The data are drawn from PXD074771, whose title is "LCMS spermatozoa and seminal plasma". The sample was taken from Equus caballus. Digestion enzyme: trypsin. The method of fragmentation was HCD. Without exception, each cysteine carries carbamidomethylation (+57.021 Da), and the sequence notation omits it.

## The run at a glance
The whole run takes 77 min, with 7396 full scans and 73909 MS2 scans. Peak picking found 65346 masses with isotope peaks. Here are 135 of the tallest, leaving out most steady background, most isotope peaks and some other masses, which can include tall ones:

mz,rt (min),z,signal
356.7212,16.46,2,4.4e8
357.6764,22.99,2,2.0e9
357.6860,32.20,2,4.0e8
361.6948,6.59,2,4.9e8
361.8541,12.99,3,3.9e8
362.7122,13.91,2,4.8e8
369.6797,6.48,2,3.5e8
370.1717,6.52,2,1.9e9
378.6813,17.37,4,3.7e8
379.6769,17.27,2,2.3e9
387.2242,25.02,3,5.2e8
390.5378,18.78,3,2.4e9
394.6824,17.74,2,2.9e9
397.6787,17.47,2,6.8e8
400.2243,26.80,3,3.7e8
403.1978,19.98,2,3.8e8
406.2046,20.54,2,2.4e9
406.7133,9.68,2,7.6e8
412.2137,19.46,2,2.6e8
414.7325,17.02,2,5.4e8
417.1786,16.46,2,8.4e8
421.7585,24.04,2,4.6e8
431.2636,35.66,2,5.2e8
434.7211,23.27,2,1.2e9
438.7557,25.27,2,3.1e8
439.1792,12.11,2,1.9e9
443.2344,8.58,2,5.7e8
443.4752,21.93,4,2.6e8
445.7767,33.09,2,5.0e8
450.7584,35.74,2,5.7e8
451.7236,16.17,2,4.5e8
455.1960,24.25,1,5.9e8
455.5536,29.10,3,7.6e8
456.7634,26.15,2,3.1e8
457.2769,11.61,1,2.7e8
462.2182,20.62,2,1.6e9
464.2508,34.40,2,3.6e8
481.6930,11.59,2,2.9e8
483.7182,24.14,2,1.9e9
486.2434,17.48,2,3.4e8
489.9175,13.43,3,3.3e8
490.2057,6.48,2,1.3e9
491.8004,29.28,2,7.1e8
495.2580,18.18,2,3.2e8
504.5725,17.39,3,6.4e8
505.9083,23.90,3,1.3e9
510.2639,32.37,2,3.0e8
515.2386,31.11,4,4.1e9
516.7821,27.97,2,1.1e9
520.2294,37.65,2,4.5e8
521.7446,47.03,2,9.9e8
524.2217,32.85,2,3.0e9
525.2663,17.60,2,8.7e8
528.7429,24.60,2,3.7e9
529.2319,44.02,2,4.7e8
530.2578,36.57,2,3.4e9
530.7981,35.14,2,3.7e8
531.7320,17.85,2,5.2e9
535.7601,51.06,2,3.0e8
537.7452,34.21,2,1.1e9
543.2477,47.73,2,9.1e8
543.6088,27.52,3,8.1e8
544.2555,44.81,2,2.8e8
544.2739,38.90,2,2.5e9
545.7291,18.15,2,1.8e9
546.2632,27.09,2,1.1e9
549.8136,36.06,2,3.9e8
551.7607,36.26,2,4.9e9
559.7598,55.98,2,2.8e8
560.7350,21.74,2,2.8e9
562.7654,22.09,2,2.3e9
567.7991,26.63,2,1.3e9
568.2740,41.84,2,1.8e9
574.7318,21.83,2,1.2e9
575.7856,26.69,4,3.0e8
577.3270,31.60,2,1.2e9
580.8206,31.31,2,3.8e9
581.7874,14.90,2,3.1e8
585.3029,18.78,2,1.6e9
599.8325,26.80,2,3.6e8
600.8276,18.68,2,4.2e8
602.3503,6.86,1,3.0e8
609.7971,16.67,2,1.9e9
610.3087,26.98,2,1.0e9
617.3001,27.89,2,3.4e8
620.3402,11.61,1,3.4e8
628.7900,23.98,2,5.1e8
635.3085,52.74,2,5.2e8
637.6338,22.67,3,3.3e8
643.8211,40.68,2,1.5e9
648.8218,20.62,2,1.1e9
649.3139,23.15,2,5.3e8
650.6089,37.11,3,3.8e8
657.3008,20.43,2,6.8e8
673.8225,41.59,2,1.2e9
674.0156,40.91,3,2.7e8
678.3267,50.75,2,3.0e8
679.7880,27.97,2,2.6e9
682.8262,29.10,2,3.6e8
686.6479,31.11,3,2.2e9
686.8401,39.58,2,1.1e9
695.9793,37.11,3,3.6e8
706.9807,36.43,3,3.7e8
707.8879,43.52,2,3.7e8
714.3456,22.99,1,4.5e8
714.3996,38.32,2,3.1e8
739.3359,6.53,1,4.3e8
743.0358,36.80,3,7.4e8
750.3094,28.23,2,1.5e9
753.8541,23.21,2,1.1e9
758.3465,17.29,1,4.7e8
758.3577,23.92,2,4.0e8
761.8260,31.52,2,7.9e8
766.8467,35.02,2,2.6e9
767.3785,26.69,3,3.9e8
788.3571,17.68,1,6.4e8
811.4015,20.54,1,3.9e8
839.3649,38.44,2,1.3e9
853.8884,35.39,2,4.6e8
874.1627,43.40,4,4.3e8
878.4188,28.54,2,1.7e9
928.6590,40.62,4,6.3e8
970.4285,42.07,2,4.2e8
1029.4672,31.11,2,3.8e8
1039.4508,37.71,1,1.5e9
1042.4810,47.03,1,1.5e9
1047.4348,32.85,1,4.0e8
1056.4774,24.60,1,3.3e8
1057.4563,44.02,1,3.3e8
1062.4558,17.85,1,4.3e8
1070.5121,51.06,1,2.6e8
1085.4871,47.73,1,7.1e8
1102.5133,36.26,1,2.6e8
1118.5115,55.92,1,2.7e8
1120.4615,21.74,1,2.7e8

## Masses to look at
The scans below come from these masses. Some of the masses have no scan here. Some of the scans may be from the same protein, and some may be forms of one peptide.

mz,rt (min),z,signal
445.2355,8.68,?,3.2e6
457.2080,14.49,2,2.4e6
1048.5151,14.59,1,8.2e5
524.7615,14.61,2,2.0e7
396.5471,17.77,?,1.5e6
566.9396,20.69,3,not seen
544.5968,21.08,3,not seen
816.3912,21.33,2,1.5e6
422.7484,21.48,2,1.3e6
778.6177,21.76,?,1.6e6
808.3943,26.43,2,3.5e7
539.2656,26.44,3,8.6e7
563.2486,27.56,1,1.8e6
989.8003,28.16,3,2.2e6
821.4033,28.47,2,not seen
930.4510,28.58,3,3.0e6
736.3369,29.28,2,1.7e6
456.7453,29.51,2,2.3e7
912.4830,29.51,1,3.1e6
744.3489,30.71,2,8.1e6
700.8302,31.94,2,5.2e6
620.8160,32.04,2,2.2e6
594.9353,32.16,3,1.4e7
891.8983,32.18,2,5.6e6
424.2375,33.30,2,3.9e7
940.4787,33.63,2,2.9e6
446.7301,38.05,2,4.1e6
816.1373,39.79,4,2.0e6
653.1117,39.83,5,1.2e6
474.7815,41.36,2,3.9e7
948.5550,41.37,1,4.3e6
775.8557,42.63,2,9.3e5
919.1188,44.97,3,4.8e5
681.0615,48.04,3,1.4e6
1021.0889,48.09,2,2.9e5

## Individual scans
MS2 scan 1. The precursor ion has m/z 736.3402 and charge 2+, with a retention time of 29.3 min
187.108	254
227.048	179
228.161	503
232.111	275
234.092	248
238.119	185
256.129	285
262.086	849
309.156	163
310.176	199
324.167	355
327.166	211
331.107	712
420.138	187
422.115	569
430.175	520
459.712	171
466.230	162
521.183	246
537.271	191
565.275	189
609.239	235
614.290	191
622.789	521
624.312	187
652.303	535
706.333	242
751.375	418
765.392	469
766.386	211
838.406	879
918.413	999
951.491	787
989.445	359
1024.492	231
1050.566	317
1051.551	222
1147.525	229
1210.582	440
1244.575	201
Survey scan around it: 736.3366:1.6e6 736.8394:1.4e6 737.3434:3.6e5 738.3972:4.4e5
Candidate: TCCVLSGQELHPA
Conf.: confident
Other candidates: none close
Fragment ions:
838.406 y8
262.086 b2
951.491 y9
422.115 b3
1210.582 y11
751.375 y7
324.167 y3
1050.566 y10
187.108 y2
234.092 a2
521.183 b4
420.138 internal CCV

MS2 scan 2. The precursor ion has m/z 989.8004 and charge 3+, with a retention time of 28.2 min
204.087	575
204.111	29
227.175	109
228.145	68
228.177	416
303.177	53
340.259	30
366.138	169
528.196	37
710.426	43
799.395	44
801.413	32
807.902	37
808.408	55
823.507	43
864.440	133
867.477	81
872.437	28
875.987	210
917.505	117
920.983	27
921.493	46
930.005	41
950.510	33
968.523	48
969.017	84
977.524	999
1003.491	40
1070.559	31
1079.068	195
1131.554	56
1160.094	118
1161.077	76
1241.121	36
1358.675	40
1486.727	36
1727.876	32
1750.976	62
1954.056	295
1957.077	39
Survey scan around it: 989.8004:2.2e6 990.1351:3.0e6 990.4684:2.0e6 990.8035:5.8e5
Candidate: ILLQQNIQMAN(+1216.42)HTVK
Conf.: fairly confident
Other candidates: none close
Fragment ions:
977.524 Y1++
204.087 oxonium HexNAc
1954.056 Y1
875.987 Y0++
1079.068 Y2++
366.138 oxonium HexHexNAc
1160.094 Y3++
227.175 b2
1750.976 Y0
710.426 b6
823.507 b7
528.196 oxonium Hex2HexNAc
1241.121 Y4++
340.259 b3

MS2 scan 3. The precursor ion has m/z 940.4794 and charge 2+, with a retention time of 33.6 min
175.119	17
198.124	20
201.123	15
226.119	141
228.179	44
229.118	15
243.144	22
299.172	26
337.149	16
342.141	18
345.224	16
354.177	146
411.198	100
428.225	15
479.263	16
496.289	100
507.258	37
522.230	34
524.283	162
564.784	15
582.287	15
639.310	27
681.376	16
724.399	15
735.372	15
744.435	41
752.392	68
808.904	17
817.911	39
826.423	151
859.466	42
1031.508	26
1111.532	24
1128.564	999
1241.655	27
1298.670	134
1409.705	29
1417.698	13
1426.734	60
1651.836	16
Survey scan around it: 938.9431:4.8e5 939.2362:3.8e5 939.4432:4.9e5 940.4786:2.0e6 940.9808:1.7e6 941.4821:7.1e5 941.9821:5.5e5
Candidate: VEPQQGIPGDDTALNGIR
Conf.: confident
Other candidates: none close
Fragment ions:
1128.564 y11
524.283 internal PQQGI
826.423 y16++
354.177 internal PQQ
226.119 internal PQ
1298.670 y13
411.198 internal PQQG
752.392 b7
1426.734 y14
859.466 y8
744.435 y7
817.911 y16-NH3++
507.258 y10-H2O++
1409.705 y14-NH3
1241.655 y12
639.310 b6
299.172 internal QGI
1031.508 y10
1111.532 y11-NH3
198.124 internal PQ-CO
175.119 y1
1651.836 y16
345.224 y3
201.123 a2
582.287 b5
735.372 b7-NH3
724.399 a7
229.118 b2
564.784 y11++

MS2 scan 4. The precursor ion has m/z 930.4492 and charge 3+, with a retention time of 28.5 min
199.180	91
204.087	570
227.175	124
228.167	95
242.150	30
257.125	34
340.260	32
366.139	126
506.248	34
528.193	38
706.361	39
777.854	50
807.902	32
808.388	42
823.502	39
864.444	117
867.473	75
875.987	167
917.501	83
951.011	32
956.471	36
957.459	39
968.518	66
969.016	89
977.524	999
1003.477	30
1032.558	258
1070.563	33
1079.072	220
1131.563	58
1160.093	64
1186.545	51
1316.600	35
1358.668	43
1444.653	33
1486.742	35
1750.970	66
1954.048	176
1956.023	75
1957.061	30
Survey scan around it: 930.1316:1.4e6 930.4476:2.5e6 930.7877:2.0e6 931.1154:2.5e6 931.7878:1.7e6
Candidate: ILLQQNIQMAN(+1038.38)HTVK
Conf.: fairly confident
Other candidates: none close
Fragment ions:
977.524 Y1++
204.087 oxonium HexNAc
1079.072 Y2++
1954.048 Y1
875.987 Y0++
366.139 oxonium HexHexNAc
227.175 b2
199.180 a2
1750.970 Y0
1160.093 Y3++
823.502 b7
706.361 y12++
528.193 oxonium Hex2HexNAc
257.125 internal QQ
340.260 b3
242.150 internal LQ

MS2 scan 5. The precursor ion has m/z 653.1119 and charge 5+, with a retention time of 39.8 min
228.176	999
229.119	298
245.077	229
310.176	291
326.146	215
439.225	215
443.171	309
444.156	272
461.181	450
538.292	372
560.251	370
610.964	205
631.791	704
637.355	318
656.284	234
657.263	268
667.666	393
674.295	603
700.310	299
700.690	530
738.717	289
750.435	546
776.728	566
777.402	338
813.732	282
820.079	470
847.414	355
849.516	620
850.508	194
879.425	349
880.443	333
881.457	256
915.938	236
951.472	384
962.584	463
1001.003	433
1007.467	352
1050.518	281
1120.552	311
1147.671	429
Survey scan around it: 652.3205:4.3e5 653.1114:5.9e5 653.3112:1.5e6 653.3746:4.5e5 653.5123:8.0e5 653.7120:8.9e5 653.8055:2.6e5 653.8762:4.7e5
Candidate: QCTAVNMEDLVVAHHEIGHIQYFMQYK
Conf.: fairly confident
Other candidates: none close
Fragment ions:
674.295 b6
776.728 y19+++
700.690 y17+++
461.181 b4
1001.003 y16++
667.666 y16+++
951.472 y15++
560.251 b5
847.414 y13++
1007.467 y7
1120.552 y8
443.171 b4-H2O
229.119 internal DL
310.176 y2
1050.518 y17++
444.156 b4-NH3
657.263 b6-NH3
915.938 y14++
656.284 b6-H2O
245.077 internal ED
610.964 y14+++

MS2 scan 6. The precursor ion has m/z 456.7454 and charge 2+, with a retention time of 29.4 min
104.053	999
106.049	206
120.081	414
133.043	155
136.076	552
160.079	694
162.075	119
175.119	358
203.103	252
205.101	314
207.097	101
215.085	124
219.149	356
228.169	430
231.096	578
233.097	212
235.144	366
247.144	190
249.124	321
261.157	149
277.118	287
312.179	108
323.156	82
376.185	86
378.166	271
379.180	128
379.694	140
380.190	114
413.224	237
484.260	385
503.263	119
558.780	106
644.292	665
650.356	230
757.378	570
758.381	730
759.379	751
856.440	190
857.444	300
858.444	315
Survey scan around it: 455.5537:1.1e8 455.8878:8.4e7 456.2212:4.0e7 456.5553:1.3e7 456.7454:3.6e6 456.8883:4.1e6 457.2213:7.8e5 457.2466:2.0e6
Candidate: YVELFNK
Conf.: fairly confident
Other candidates: none close
Fragment ions:
136.076 imm Y
120.081 imm F
235.144 a2
650.356 y5
261.157 y2
Probable co-eluting peptide: MTEFVLCATHR, 3+, precursor 455.55. Ions: y1 175.119, b2 233.097, y2 312.179, y3 413.224, y4 484.260, y5 644.292, y6 757.378, y7 856.440

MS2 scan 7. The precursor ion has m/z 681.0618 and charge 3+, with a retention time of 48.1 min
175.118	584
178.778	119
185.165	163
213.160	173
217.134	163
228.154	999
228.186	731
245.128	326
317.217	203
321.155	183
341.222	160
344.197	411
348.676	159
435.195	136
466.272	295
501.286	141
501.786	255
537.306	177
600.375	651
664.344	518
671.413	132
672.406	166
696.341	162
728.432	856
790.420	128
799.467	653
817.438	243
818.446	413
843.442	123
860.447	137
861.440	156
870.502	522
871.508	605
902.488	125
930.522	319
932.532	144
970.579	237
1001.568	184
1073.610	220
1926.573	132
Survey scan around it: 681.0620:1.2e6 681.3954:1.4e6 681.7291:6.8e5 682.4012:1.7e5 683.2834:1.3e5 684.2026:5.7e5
Candidate: LVQIEYALAAVAAGAPSVGIK
Conf.: confident
Other candidates: none close
Fragment ions:
728.432 y8
799.467 y9
600.375 y6
870.502 y10
930.522 b8
817.438 b7
317.217 y3
1001.568 b9
213.160 b2
185.165 a2
341.222 b3
671.413 y7

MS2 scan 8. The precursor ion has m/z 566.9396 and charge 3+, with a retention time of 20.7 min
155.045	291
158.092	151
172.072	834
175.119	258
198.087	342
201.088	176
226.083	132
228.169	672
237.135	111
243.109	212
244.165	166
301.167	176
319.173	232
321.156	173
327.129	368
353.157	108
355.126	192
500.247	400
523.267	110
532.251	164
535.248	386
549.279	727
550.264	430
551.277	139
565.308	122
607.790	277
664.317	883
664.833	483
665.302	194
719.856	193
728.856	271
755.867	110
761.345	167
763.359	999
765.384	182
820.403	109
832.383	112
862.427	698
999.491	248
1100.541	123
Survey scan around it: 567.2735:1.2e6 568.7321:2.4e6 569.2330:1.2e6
Candidate: GNAELNTHVVESESGR
Conf.: confident
Other candidates: none close
Fragment ions:
763.359 y7
172.072 b2
862.427 y8
500.247 y9++
535.248 y5
155.045 b2-NH3
607.790 y11++
728.856 y13++
175.119 y1
999.491 y9
319.173 y3
243.109 b3
719.856 y13-H2O++
355.126 b4-NH3
201.088 internal AE
158.092 y1-NH3
226.083 b3-NH3
1100.541 y10
237.135 internal HV
755.867 y14-NH3++
353.157 internal NTH

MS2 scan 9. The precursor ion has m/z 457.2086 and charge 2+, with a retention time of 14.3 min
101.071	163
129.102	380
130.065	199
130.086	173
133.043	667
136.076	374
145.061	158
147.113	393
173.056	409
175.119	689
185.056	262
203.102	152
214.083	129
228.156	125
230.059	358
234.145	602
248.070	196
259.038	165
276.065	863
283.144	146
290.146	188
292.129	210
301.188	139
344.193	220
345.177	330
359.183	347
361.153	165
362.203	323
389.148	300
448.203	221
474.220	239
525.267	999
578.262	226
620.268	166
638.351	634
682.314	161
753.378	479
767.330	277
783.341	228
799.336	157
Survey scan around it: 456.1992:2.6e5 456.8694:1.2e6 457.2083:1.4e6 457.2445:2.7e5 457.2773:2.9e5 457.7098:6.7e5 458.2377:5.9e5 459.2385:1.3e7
Candidate: CDIYQSK
Conf.: confident
Other candidates: none close
Fragment ions:
525.267 y4
276.065 b2
133.043 a1
638.351 y5
234.145 y2
753.378 y6
147.113 y1
129.102 y1-H2O
136.076 imm Y
345.177 y3-NH3
362.203 y3
389.148 b3
448.203 parent-H2O++
344.193 y3-H2O
292.129 internal YQ
248.070 a2
130.086 y1-NH3
361.153 a3
101.071 imm Q

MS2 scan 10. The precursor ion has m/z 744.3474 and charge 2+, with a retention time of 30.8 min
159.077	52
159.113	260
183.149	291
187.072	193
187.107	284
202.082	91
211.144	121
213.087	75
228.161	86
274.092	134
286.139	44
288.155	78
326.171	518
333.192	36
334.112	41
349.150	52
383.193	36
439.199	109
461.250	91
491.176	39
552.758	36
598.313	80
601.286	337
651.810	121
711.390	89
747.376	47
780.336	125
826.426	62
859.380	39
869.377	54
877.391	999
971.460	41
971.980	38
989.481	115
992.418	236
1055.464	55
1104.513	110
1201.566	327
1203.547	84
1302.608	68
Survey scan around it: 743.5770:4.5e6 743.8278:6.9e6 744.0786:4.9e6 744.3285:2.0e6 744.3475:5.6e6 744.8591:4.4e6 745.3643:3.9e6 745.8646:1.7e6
Candidate: GEVPIDPPTGMCSK
Conf.: fairly confident
Other candidates: none close
Fragment ions:
877.391 y8
326.171 internal EVP
992.418 y9
187.072 b2
780.336 y7
439.199 y8++
159.077 a2
286.139 b3
859.380 y8-H2O
383.193 b4

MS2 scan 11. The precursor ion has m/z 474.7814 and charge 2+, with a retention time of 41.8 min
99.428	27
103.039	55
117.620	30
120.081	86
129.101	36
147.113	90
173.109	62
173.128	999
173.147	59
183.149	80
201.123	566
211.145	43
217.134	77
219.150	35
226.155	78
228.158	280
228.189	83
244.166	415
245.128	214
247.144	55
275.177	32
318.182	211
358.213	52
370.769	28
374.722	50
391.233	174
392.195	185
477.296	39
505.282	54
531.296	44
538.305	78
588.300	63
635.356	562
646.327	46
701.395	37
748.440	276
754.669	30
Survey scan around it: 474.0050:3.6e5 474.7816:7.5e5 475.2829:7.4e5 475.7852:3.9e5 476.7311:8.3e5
Candidate: SILPFFPK
Conf.: confident
Other candidates: none close
Fragment ions:
173.128 a2
201.123 b2
635.356 y5
244.166 y2
748.440 y6
245.128 internal PF
318.182 y5++
392.195 internal PFF
391.233 y3
147.113 y1
120.081 imm F
183.149 internal LP-CO
538.305 y4
226.155 y2-H2O
217.134 internal PF-CO
505.282 internal LPFF
358.213 internal LPF
374.722 y6++
211.145 internal LP
129.101 y1-H2O

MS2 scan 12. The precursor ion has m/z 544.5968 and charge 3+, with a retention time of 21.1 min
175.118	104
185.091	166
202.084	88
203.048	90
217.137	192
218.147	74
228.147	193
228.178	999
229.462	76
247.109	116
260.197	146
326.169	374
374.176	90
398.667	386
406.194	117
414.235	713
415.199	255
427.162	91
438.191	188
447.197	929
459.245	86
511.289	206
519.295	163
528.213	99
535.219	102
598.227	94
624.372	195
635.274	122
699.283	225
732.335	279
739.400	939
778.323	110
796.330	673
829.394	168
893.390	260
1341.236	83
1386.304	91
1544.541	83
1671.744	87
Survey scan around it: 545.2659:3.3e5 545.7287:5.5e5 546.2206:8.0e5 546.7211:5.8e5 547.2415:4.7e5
Candidate: KGEVPIDPPTGM(+15.99)CSK
Conf.: confident
Other candidates: none close
Fragment ions:
739.400 b7
447.197 y8++
414.235 b4
796.330 y7
398.667 y7++
326.169 internal EVP
732.335 y7-CH4SO
893.390 y8
415.199 y8-CH4SO++
699.283 y6
511.289 b5
624.372 b6
438.191 y8-H2O++
829.394 y8-CH4SO
778.323 y7-H2O
598.227 y5

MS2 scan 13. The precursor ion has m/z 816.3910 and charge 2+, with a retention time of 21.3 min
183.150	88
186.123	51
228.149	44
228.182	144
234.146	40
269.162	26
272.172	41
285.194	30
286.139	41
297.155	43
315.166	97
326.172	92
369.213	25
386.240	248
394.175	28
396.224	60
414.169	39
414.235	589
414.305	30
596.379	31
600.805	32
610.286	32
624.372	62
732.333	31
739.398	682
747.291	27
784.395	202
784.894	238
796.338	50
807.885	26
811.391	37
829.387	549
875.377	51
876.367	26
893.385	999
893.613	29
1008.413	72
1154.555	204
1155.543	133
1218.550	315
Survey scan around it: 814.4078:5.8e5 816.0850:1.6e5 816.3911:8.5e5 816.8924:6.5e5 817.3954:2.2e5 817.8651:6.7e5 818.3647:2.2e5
Same neutral mass as scan 12, in a different charge state and at about the same time. Recurring here: scan 12's b4, b6, b7, y7 and y8.
Candidate: KGEVPIDPPTGM(+15.99)CSK
Conf.: confident
Other candidates: none close
Fragment ions:
893.385 y8
739.398 b7
414.235 b4
829.387 y8-CH4SO
1218.550 y11
386.240 a4
784.894 parent-CH4SO++ isotope
1154.555 y11-CH4SO
784.395 parent-CH4SO++
315.166 b3
326.172 internal EVP
1008.413 y9
624.372 b6
396.224 b4-H2O
186.123 b2
875.377 y8-H2O
796.338 y7
297.155 b3-H2O
286.139 internal GEV
234.146 y2
596.379 a6
732.333 y7-CH4SO
394.175 y3
876.367 y8-NH3
807.885 parent-NH3++

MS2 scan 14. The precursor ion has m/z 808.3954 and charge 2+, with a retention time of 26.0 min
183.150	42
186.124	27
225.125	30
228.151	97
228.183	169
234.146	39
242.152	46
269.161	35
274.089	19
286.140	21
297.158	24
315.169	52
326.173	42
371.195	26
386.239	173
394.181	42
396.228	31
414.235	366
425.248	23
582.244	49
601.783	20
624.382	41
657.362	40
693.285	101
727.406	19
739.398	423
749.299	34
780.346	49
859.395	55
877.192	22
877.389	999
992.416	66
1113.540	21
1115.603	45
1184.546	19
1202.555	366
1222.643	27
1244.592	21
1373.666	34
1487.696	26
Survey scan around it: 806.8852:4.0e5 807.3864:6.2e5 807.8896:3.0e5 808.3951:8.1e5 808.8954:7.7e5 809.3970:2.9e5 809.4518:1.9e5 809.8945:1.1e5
Against scan 13, this peptide measures about 15.99 Da lighter. Shared peaks include that scan's b2, b3, b4, b6, b7, y2 and y3. Moved by the same mass: that scan's y7 to 780.346, y8 to 877.389, y9 to 992.416, y11 to 1202.555.
Candidate: KGEVPIDPPTGMCSK
Conf.: confident
Other candidates: none close
Fragment ions:
877.389 y8
739.398 b7
414.235 b4
1202.555 y11
386.239 a4
992.416 y9
859.395 y8-H2O
315.169 b3
780.346 y7
582.244 y5
326.173 internal EVP
394.181 y3
624.382 b6
234.146 y2
396.228 b4-H2O
186.124 b2
1487.696 y14
297.158 b3-H2O
286.140 internal GEV
601.783 y11++
1184.546 y11-H2O

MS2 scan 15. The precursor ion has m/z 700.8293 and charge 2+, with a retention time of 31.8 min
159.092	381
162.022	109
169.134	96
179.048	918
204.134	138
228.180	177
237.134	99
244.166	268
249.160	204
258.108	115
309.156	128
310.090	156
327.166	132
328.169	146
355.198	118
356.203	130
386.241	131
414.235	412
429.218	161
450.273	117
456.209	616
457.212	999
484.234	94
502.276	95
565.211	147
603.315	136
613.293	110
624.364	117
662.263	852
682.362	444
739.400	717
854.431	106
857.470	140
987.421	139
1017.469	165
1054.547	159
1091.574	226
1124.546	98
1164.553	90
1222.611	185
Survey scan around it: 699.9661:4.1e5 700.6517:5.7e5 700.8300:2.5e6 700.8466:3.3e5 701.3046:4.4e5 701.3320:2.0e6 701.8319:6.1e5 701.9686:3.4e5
Relative to scan 14, this peptide measures about 215.13 Da lighter. Recurring here: that scan's b4 and b7. Moved by the same mass: that scan's y3 to 179.048 (y1 here), y7 to 565.211 (y5 here), y8 to 662.263 (y6 here), y11 to 987.421 (y9 here).
Candidate: KGEVPIDPPTGMC
Conf.: confident
Other candidates: none close
Fragment ions:
179.048 y1
662.263 y6
739.400 b7
414.235 b4
1091.574 b11
1222.611 b12
310.090 y2
565.211 y5
987.421 y9
386.241 a4

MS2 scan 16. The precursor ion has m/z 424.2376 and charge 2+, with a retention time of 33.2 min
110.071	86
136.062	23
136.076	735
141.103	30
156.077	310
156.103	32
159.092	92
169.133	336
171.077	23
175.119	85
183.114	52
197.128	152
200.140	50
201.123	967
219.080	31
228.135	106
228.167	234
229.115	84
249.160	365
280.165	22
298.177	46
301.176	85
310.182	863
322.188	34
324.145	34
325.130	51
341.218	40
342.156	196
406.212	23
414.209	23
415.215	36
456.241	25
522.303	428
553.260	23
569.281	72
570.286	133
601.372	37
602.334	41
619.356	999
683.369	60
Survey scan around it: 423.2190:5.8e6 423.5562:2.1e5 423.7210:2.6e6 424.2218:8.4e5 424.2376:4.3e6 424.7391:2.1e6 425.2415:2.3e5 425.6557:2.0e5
Candidate: DLPVTFR
Conf.: leaning
Other candidates: none close
Fragment ions:
619.356 y5
201.123 a2
310.182 y5++
522.303 y4
169.133 internal PV-CO
197.128 internal PV
301.176 y5-H2O++
175.119 y1
229.115 b2
298.177 a3
602.334 y5-NH3
322.188 y2
406.212 y3-NH3

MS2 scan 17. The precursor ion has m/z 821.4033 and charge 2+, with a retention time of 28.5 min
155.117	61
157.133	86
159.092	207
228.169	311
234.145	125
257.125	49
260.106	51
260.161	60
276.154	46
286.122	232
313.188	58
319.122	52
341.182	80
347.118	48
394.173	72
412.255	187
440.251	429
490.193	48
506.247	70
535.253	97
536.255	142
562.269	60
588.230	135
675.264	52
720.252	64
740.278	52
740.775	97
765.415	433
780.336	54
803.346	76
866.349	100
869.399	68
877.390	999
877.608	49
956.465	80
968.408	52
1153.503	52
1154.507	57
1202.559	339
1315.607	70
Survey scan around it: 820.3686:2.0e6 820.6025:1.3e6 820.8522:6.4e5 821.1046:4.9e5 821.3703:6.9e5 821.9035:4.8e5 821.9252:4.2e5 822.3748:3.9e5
Against scan 14, this peptide measures about 26.02 Da heavier. Shared peaks include scan 14's y2, y3, y7, y8 and y11. Shifted by that mass: that scan's b3 to 341.182, b4 to 440.251, b7 to 765.415.
Candidate: (+26.02)-KGEVPIDPPTGMCSK
Conf.: fairly confident
Other candidates: none close
Fragment ions:
877.390 y8
765.415 b7
440.251 b4
1202.559 y11
412.255 a4
234.145 y2
341.182 b3
394.173 y3
155.117 b1
313.188 a3
780.336 y7

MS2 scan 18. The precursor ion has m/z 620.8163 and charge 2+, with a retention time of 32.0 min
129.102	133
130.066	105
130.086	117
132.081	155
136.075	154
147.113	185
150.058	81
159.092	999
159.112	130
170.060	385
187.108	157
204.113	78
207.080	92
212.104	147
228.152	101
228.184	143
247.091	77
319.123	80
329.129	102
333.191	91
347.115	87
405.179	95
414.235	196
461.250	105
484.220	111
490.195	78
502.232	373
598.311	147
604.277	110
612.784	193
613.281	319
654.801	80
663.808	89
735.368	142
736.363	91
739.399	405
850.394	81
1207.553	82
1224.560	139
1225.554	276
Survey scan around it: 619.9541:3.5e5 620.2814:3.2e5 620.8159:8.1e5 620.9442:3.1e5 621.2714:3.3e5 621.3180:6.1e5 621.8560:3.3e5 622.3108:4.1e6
Against scan 15, this peptide measures about 160.03 Da lighter. Recurring here: scan 15's b4 and b7. Shifted by that mass: that scan's y2 to 150.058 (y1 here), y5 to 405.179 (y4 here), y6 to 502.232 (y5 here).
Candidate: KGEVPIDPPTGM
Conf.: fairly confident
Other candidates: none close
Fragment ions:
739.399 b7
502.232 y5
414.235 b4
484.220 y5-H2O
405.179 y4
207.080 y2
150.058 y1

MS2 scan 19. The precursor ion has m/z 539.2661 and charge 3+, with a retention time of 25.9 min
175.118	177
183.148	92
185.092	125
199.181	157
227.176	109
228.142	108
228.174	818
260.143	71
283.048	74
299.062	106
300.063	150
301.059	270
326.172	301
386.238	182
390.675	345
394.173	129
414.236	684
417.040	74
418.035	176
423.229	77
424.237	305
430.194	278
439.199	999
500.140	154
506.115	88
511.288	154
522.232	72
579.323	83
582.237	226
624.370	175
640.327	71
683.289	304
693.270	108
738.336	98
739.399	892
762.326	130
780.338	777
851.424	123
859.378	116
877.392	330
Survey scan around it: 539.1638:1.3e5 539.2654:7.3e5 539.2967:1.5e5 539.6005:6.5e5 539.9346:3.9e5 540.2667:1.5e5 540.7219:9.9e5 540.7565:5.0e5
Same neutral mass as scan 14, at another charge and at about the same time. Recurring here: scan 14's b4, b6, b7, y3, y5, y7 and y8.
Candidate: KGEVPIDPPTGMCSK
Conf.: confident
Other candidates: none close
Fragment ions:
439.199 y8++
739.399 b7
780.338 y7
414.236 b4
390.675 y7++
877.392 y8
683.289 y6
326.172 internal EVP
430.194 y8-H2O++
582.237 y5
386.238 a4
624.370 b6
511.288 b5
762.326 y7-H2O
394.173 y3
859.378 y8-H2O

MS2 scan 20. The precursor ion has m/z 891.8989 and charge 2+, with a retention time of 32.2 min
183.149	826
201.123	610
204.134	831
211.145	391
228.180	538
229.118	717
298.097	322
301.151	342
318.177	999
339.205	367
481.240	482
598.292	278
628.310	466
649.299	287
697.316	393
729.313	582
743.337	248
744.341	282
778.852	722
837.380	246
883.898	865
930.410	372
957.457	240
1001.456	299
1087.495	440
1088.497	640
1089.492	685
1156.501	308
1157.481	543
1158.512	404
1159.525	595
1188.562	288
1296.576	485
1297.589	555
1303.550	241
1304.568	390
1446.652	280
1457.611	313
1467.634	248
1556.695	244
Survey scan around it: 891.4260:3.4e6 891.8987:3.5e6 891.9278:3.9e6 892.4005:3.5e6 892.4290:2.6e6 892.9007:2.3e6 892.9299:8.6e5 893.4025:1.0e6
Candidate: EVVCHASAWDFYNGK
Conf.: confident
Other candidates: none close
Fragment ions:
318.177 y3
204.134 y2
229.118 b2
201.123 a2
481.240 y4
628.310 y5
1087.495 y9
1158.512 y10
301.151 y3-NH3
743.337 y6

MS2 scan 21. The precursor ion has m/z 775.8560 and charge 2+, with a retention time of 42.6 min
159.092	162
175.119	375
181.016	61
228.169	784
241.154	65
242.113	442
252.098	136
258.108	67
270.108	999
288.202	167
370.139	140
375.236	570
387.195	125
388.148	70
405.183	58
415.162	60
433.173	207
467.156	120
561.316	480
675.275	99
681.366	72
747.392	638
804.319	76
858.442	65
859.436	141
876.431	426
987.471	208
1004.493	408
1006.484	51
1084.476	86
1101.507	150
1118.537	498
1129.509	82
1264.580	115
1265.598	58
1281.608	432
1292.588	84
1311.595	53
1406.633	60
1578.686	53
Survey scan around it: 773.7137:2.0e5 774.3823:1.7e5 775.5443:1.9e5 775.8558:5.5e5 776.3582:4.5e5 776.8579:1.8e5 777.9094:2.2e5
Candidate: (+26.02)-ENYNQEWWSLR
Conf.: fairly confident
Other candidates: none close
Fragment ions:
270.108 b2
747.392 y5
375.236 y3
1118.537 y8
561.316 y4
242.113 a2
1281.608 y9
876.431 y6
1004.493 y7
175.119 y1
987.471 y7-NH3
433.173 b3
288.202 y2
159.092 imm W
1101.507 y8-NH3
252.098 b2-H2O
1264.580 y9-NH3
675.275 b5
804.319 b6
258.108 internal QE
415.162 b3-H2O
405.183 a3

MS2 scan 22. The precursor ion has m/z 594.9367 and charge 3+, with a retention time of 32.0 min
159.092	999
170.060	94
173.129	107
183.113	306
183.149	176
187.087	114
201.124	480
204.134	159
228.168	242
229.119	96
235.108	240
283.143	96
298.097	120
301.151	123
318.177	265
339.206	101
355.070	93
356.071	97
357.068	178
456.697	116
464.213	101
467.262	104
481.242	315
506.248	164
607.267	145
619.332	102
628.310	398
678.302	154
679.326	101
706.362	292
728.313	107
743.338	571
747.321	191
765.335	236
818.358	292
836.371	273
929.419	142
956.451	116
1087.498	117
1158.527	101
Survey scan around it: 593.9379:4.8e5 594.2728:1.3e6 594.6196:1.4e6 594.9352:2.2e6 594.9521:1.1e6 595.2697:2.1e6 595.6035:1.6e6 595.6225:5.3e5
Same neutral mass as scan 20, in a different charge state and at about the same time. The peaks in common include that scan's b2, y2, y3, y4, y5, y6, y9 and y10.
Candidate: EVVCHASAWDFYNGK
Conf.: confident
Other candidates: none close
Fragment ions:
159.092 imm W
743.338 y6
201.124 a2
628.310 y5
481.242 y4
836.371 b8-H2O
318.177 y3
765.335 b7-H2O
204.134 y2
678.302 b6-H2O
607.267 b5-H2O
929.419 y7
301.151 y3-NH3
298.097 internal CH
1087.498 y9
456.697 y7-NH3++
728.313 y12++
464.213 y4-NH3
1158.527 y10
229.119 b2

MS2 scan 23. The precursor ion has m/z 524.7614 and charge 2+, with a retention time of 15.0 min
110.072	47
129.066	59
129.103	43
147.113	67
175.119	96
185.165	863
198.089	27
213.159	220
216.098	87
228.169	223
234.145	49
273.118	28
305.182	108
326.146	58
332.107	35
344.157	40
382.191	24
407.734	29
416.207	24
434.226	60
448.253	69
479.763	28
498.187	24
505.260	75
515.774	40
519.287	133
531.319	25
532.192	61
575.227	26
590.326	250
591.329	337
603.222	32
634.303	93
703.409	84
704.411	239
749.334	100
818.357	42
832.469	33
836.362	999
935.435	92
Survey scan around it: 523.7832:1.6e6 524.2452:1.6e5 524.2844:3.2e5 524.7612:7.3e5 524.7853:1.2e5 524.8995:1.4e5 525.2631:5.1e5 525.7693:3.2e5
Candidate: LVSDEAEASK
Conf.: confident
Other candidates: none close
Fragment ions:
836.362 y8
185.165 a2
213.159 b2
305.182 y3
749.334 y7
634.303 y6
935.435 y9
505.260 y5
147.113 y1
434.226 y4
234.145 y2
129.103 y1-H2O
818.357 y8-H2O
332.107 internal SDE
Probable co-eluting peptide: AGSQLAATTAR, 2+, precursor 523.78. Ions: b2 129.066, y1 175.119, b3 216.098, b4 344.157, y4 448.253, y5 519.287, y6 590.326, y7 703.409

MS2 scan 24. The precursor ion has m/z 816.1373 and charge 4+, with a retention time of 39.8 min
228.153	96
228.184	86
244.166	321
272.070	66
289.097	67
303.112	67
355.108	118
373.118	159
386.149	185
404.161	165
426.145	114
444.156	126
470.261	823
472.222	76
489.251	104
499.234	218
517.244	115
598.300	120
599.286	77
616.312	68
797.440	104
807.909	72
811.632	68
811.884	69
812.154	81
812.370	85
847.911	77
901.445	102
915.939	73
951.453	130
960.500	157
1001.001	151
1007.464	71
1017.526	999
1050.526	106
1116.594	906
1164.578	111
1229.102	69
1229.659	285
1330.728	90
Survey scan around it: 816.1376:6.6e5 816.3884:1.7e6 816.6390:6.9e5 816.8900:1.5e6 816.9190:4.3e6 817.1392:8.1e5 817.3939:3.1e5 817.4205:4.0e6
The same neutral mass as scan 5, at another charge and at about the same time. The peaks in common include that scan's y7, y14++, y15++, y16++ and y17++.
Candidate: QCTAVNMEDLVVAHHEIGHIQYFMQYK
Conf.: fairly confident
Other candidates: none close
Fragment ions:
373.118 b3-NH3
1001.001 y16++
951.453 y15++
444.156 b4-NH3
1164.578 y19++
1050.526 y17++
901.445 y22+++
915.939 y14++
1007.464 y7
811.884 parent-NH3++++
1229.102 y20++
811.632 parent-H2O++++
289.097 b2
272.070 b2-NH3
Probable co-eluting peptide: GMNTLVGYDLVPEPK, 2+, precursor 816.92. Ions: y2 244.166, b3 303.112, b4 404.161, y4 470.261, b5 517.244, b6 616.312, y7 797.440, y8 960.500, y9 1017.526, y10 1116.594, y12 1330.728

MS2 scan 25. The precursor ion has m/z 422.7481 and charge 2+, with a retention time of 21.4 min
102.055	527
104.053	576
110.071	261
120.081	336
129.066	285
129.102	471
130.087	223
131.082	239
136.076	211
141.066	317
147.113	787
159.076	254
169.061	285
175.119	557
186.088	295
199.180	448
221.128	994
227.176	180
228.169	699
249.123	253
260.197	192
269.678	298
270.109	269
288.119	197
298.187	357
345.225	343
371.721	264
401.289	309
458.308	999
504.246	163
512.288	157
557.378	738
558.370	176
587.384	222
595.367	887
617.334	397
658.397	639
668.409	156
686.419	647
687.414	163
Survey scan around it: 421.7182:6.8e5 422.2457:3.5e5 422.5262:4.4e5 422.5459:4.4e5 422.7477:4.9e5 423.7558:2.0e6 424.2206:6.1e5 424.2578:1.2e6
Candidate: GTEVLAVR
Conf.: confident
Other candidates: none close
Fragment ions:
458.308 y4
557.378 y5
686.419 y6
175.119 y1
102.055 imm E
345.225 y3
141.066 b2-H2O
270.109 b3-H2O
159.076 b2
131.082 a2
288.119 b3
668.409 y6-H2O

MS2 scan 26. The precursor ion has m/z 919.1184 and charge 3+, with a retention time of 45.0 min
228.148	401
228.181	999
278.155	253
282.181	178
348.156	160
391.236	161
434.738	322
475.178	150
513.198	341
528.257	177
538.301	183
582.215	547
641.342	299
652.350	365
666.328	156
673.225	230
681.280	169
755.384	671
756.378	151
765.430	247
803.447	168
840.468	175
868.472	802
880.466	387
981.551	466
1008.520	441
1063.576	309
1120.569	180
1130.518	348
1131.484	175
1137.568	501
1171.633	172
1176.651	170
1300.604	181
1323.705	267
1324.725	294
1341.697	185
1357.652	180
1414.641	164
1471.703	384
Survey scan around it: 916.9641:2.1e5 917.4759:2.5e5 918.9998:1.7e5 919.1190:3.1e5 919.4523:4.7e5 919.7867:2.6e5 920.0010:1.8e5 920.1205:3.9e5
Candidate: HLYNINLLSSEGGGYEQDINFLMK
Conf.: confident
Other candidates: none close
Fragment ions:
868.472 b7
755.384 b6
1137.568 y9
981.551 b8
1008.520 y8
880.466 y7
1471.703 y13
652.350 y5
434.738 b7++
641.342 b5
278.155 y2
765.430 y6
1341.697 b12
538.301 y4
1300.604 y10
1357.652 y11
528.257 b4
840.468 a7
1414.641 y12
391.236 y3

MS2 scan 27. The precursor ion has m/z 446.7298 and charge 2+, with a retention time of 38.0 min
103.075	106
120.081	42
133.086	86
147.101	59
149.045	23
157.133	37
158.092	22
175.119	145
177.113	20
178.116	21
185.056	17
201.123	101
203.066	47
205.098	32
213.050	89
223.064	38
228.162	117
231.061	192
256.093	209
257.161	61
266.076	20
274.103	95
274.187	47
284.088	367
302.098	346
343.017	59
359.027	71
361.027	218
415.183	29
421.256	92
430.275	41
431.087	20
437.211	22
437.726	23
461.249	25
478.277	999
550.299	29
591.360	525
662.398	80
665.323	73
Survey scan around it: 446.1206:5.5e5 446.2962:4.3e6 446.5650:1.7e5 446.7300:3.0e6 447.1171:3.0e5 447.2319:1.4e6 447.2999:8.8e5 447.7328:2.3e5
Candidate: LNEDFVR
Conf.: tentative
Other candidates: none close
Fragment ions:
175.119 y1
421.256 y3
665.323 y5
257.161 y2-NH3
274.187 y2
120.081 imm F
437.726 parent-H2O++
158.092 y1-NH3

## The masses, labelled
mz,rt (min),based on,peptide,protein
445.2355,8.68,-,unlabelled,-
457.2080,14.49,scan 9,CDIYQSK,ACE
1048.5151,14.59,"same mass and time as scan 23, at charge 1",LVSDEAEASK,ACE
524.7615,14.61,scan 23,LVSDEAEASK,ACE
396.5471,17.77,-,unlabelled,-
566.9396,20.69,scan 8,GNAELNTHVVESESGR,VMO1
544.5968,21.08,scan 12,KGEVPIDPPTGM(+15.99)CSK,DEFB126
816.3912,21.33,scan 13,KGEVPIDPPTGM(+15.99)CSK,DEFB126
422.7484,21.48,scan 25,GTEVLAVR,SIL1
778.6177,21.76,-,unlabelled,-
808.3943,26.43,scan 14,KGEVPIDPPTGMCSK,DEFB126
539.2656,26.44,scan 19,KGEVPIDPPTGMCSK,DEFB126
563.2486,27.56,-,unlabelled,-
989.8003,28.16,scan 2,ILLQQNIQMAN(+1216.42)HTVK,ACE
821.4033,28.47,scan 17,(+26.02)-KGEVPIDPPTGMCSK,DEFB126
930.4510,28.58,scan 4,ILLQQNIQMAN(+1038.38)HTVK,ACE
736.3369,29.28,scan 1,TCCVLSGQELHPA,DEFB126
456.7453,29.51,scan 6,YVELFNK,ACE
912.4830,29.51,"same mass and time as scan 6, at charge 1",YVELFNK,ACE
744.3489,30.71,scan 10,GEVPIDPPTGMCSK,DEFB126
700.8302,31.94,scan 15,KGEVPIDPPTGMC,DEFB126
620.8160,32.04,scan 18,KGEVPIDPPTGM,DEFB126
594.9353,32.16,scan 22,EVVCHASAWDFYNGK,ACE
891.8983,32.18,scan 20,EVVCHASAWDFYNGK,ACE
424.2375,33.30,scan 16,DLPVTFR (uncertain),"ACE, if the peptide is right"
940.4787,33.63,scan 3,VEPQQGIPGDDTALNGIR,VMO1
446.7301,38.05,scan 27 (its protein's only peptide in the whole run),LNEDFVR (uncertain),"SPAG4, if the peptide is right (rests on one peptide)"
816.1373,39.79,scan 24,QCTAVNMEDLVVAHHEIGHIQYFMQYK,ACE
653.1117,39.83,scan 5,QCTAVNMEDLVVAHHEIGHIQYFMQYK,ACE
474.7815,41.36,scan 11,SILPFFPK,ACE
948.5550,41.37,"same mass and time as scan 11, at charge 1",SILPFFPK,ACE
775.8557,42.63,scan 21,(+26.02)-ENYNQEWWSLR,ACE
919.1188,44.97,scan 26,HLYNINLLSSEGGGYEQDINFLMK,ACE
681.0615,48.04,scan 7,LVQIEYALAAVAAGAPSVGIK,PSMA2
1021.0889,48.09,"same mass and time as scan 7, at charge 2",LVQIEYALAAVAAGAPSVGIK,PSMA2

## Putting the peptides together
- Scans 1, 10, 12, 13, 14, 15, 17, 18 and 19: 5 peptides of Beta-defensin (DEFB126, F7BFE6). These scans cover residues 40-54 and 57-69 of its 125 residues.
- Scans 2, 4, 5, 6, 9, 11, 20, 21, 22, 23, 24 and 26: 9 peptides of Angiotensin-converting enzyme (ACE, F6ZSR4). These scans cover residues 662-671, 705-719, 817-831, 974-988, 994-1020, 1051-1074, 1104-1114 and 1175-1181 of its 1326 residues. Scan 16 may belong here too.
- Scans 3 and 8: 2 peptides of Vitelline membrane outer layer protein 1 homolog (VMO1, A0A9L0SQR9). These scans cover residues 64-81 and 87-102 of its 209 residues.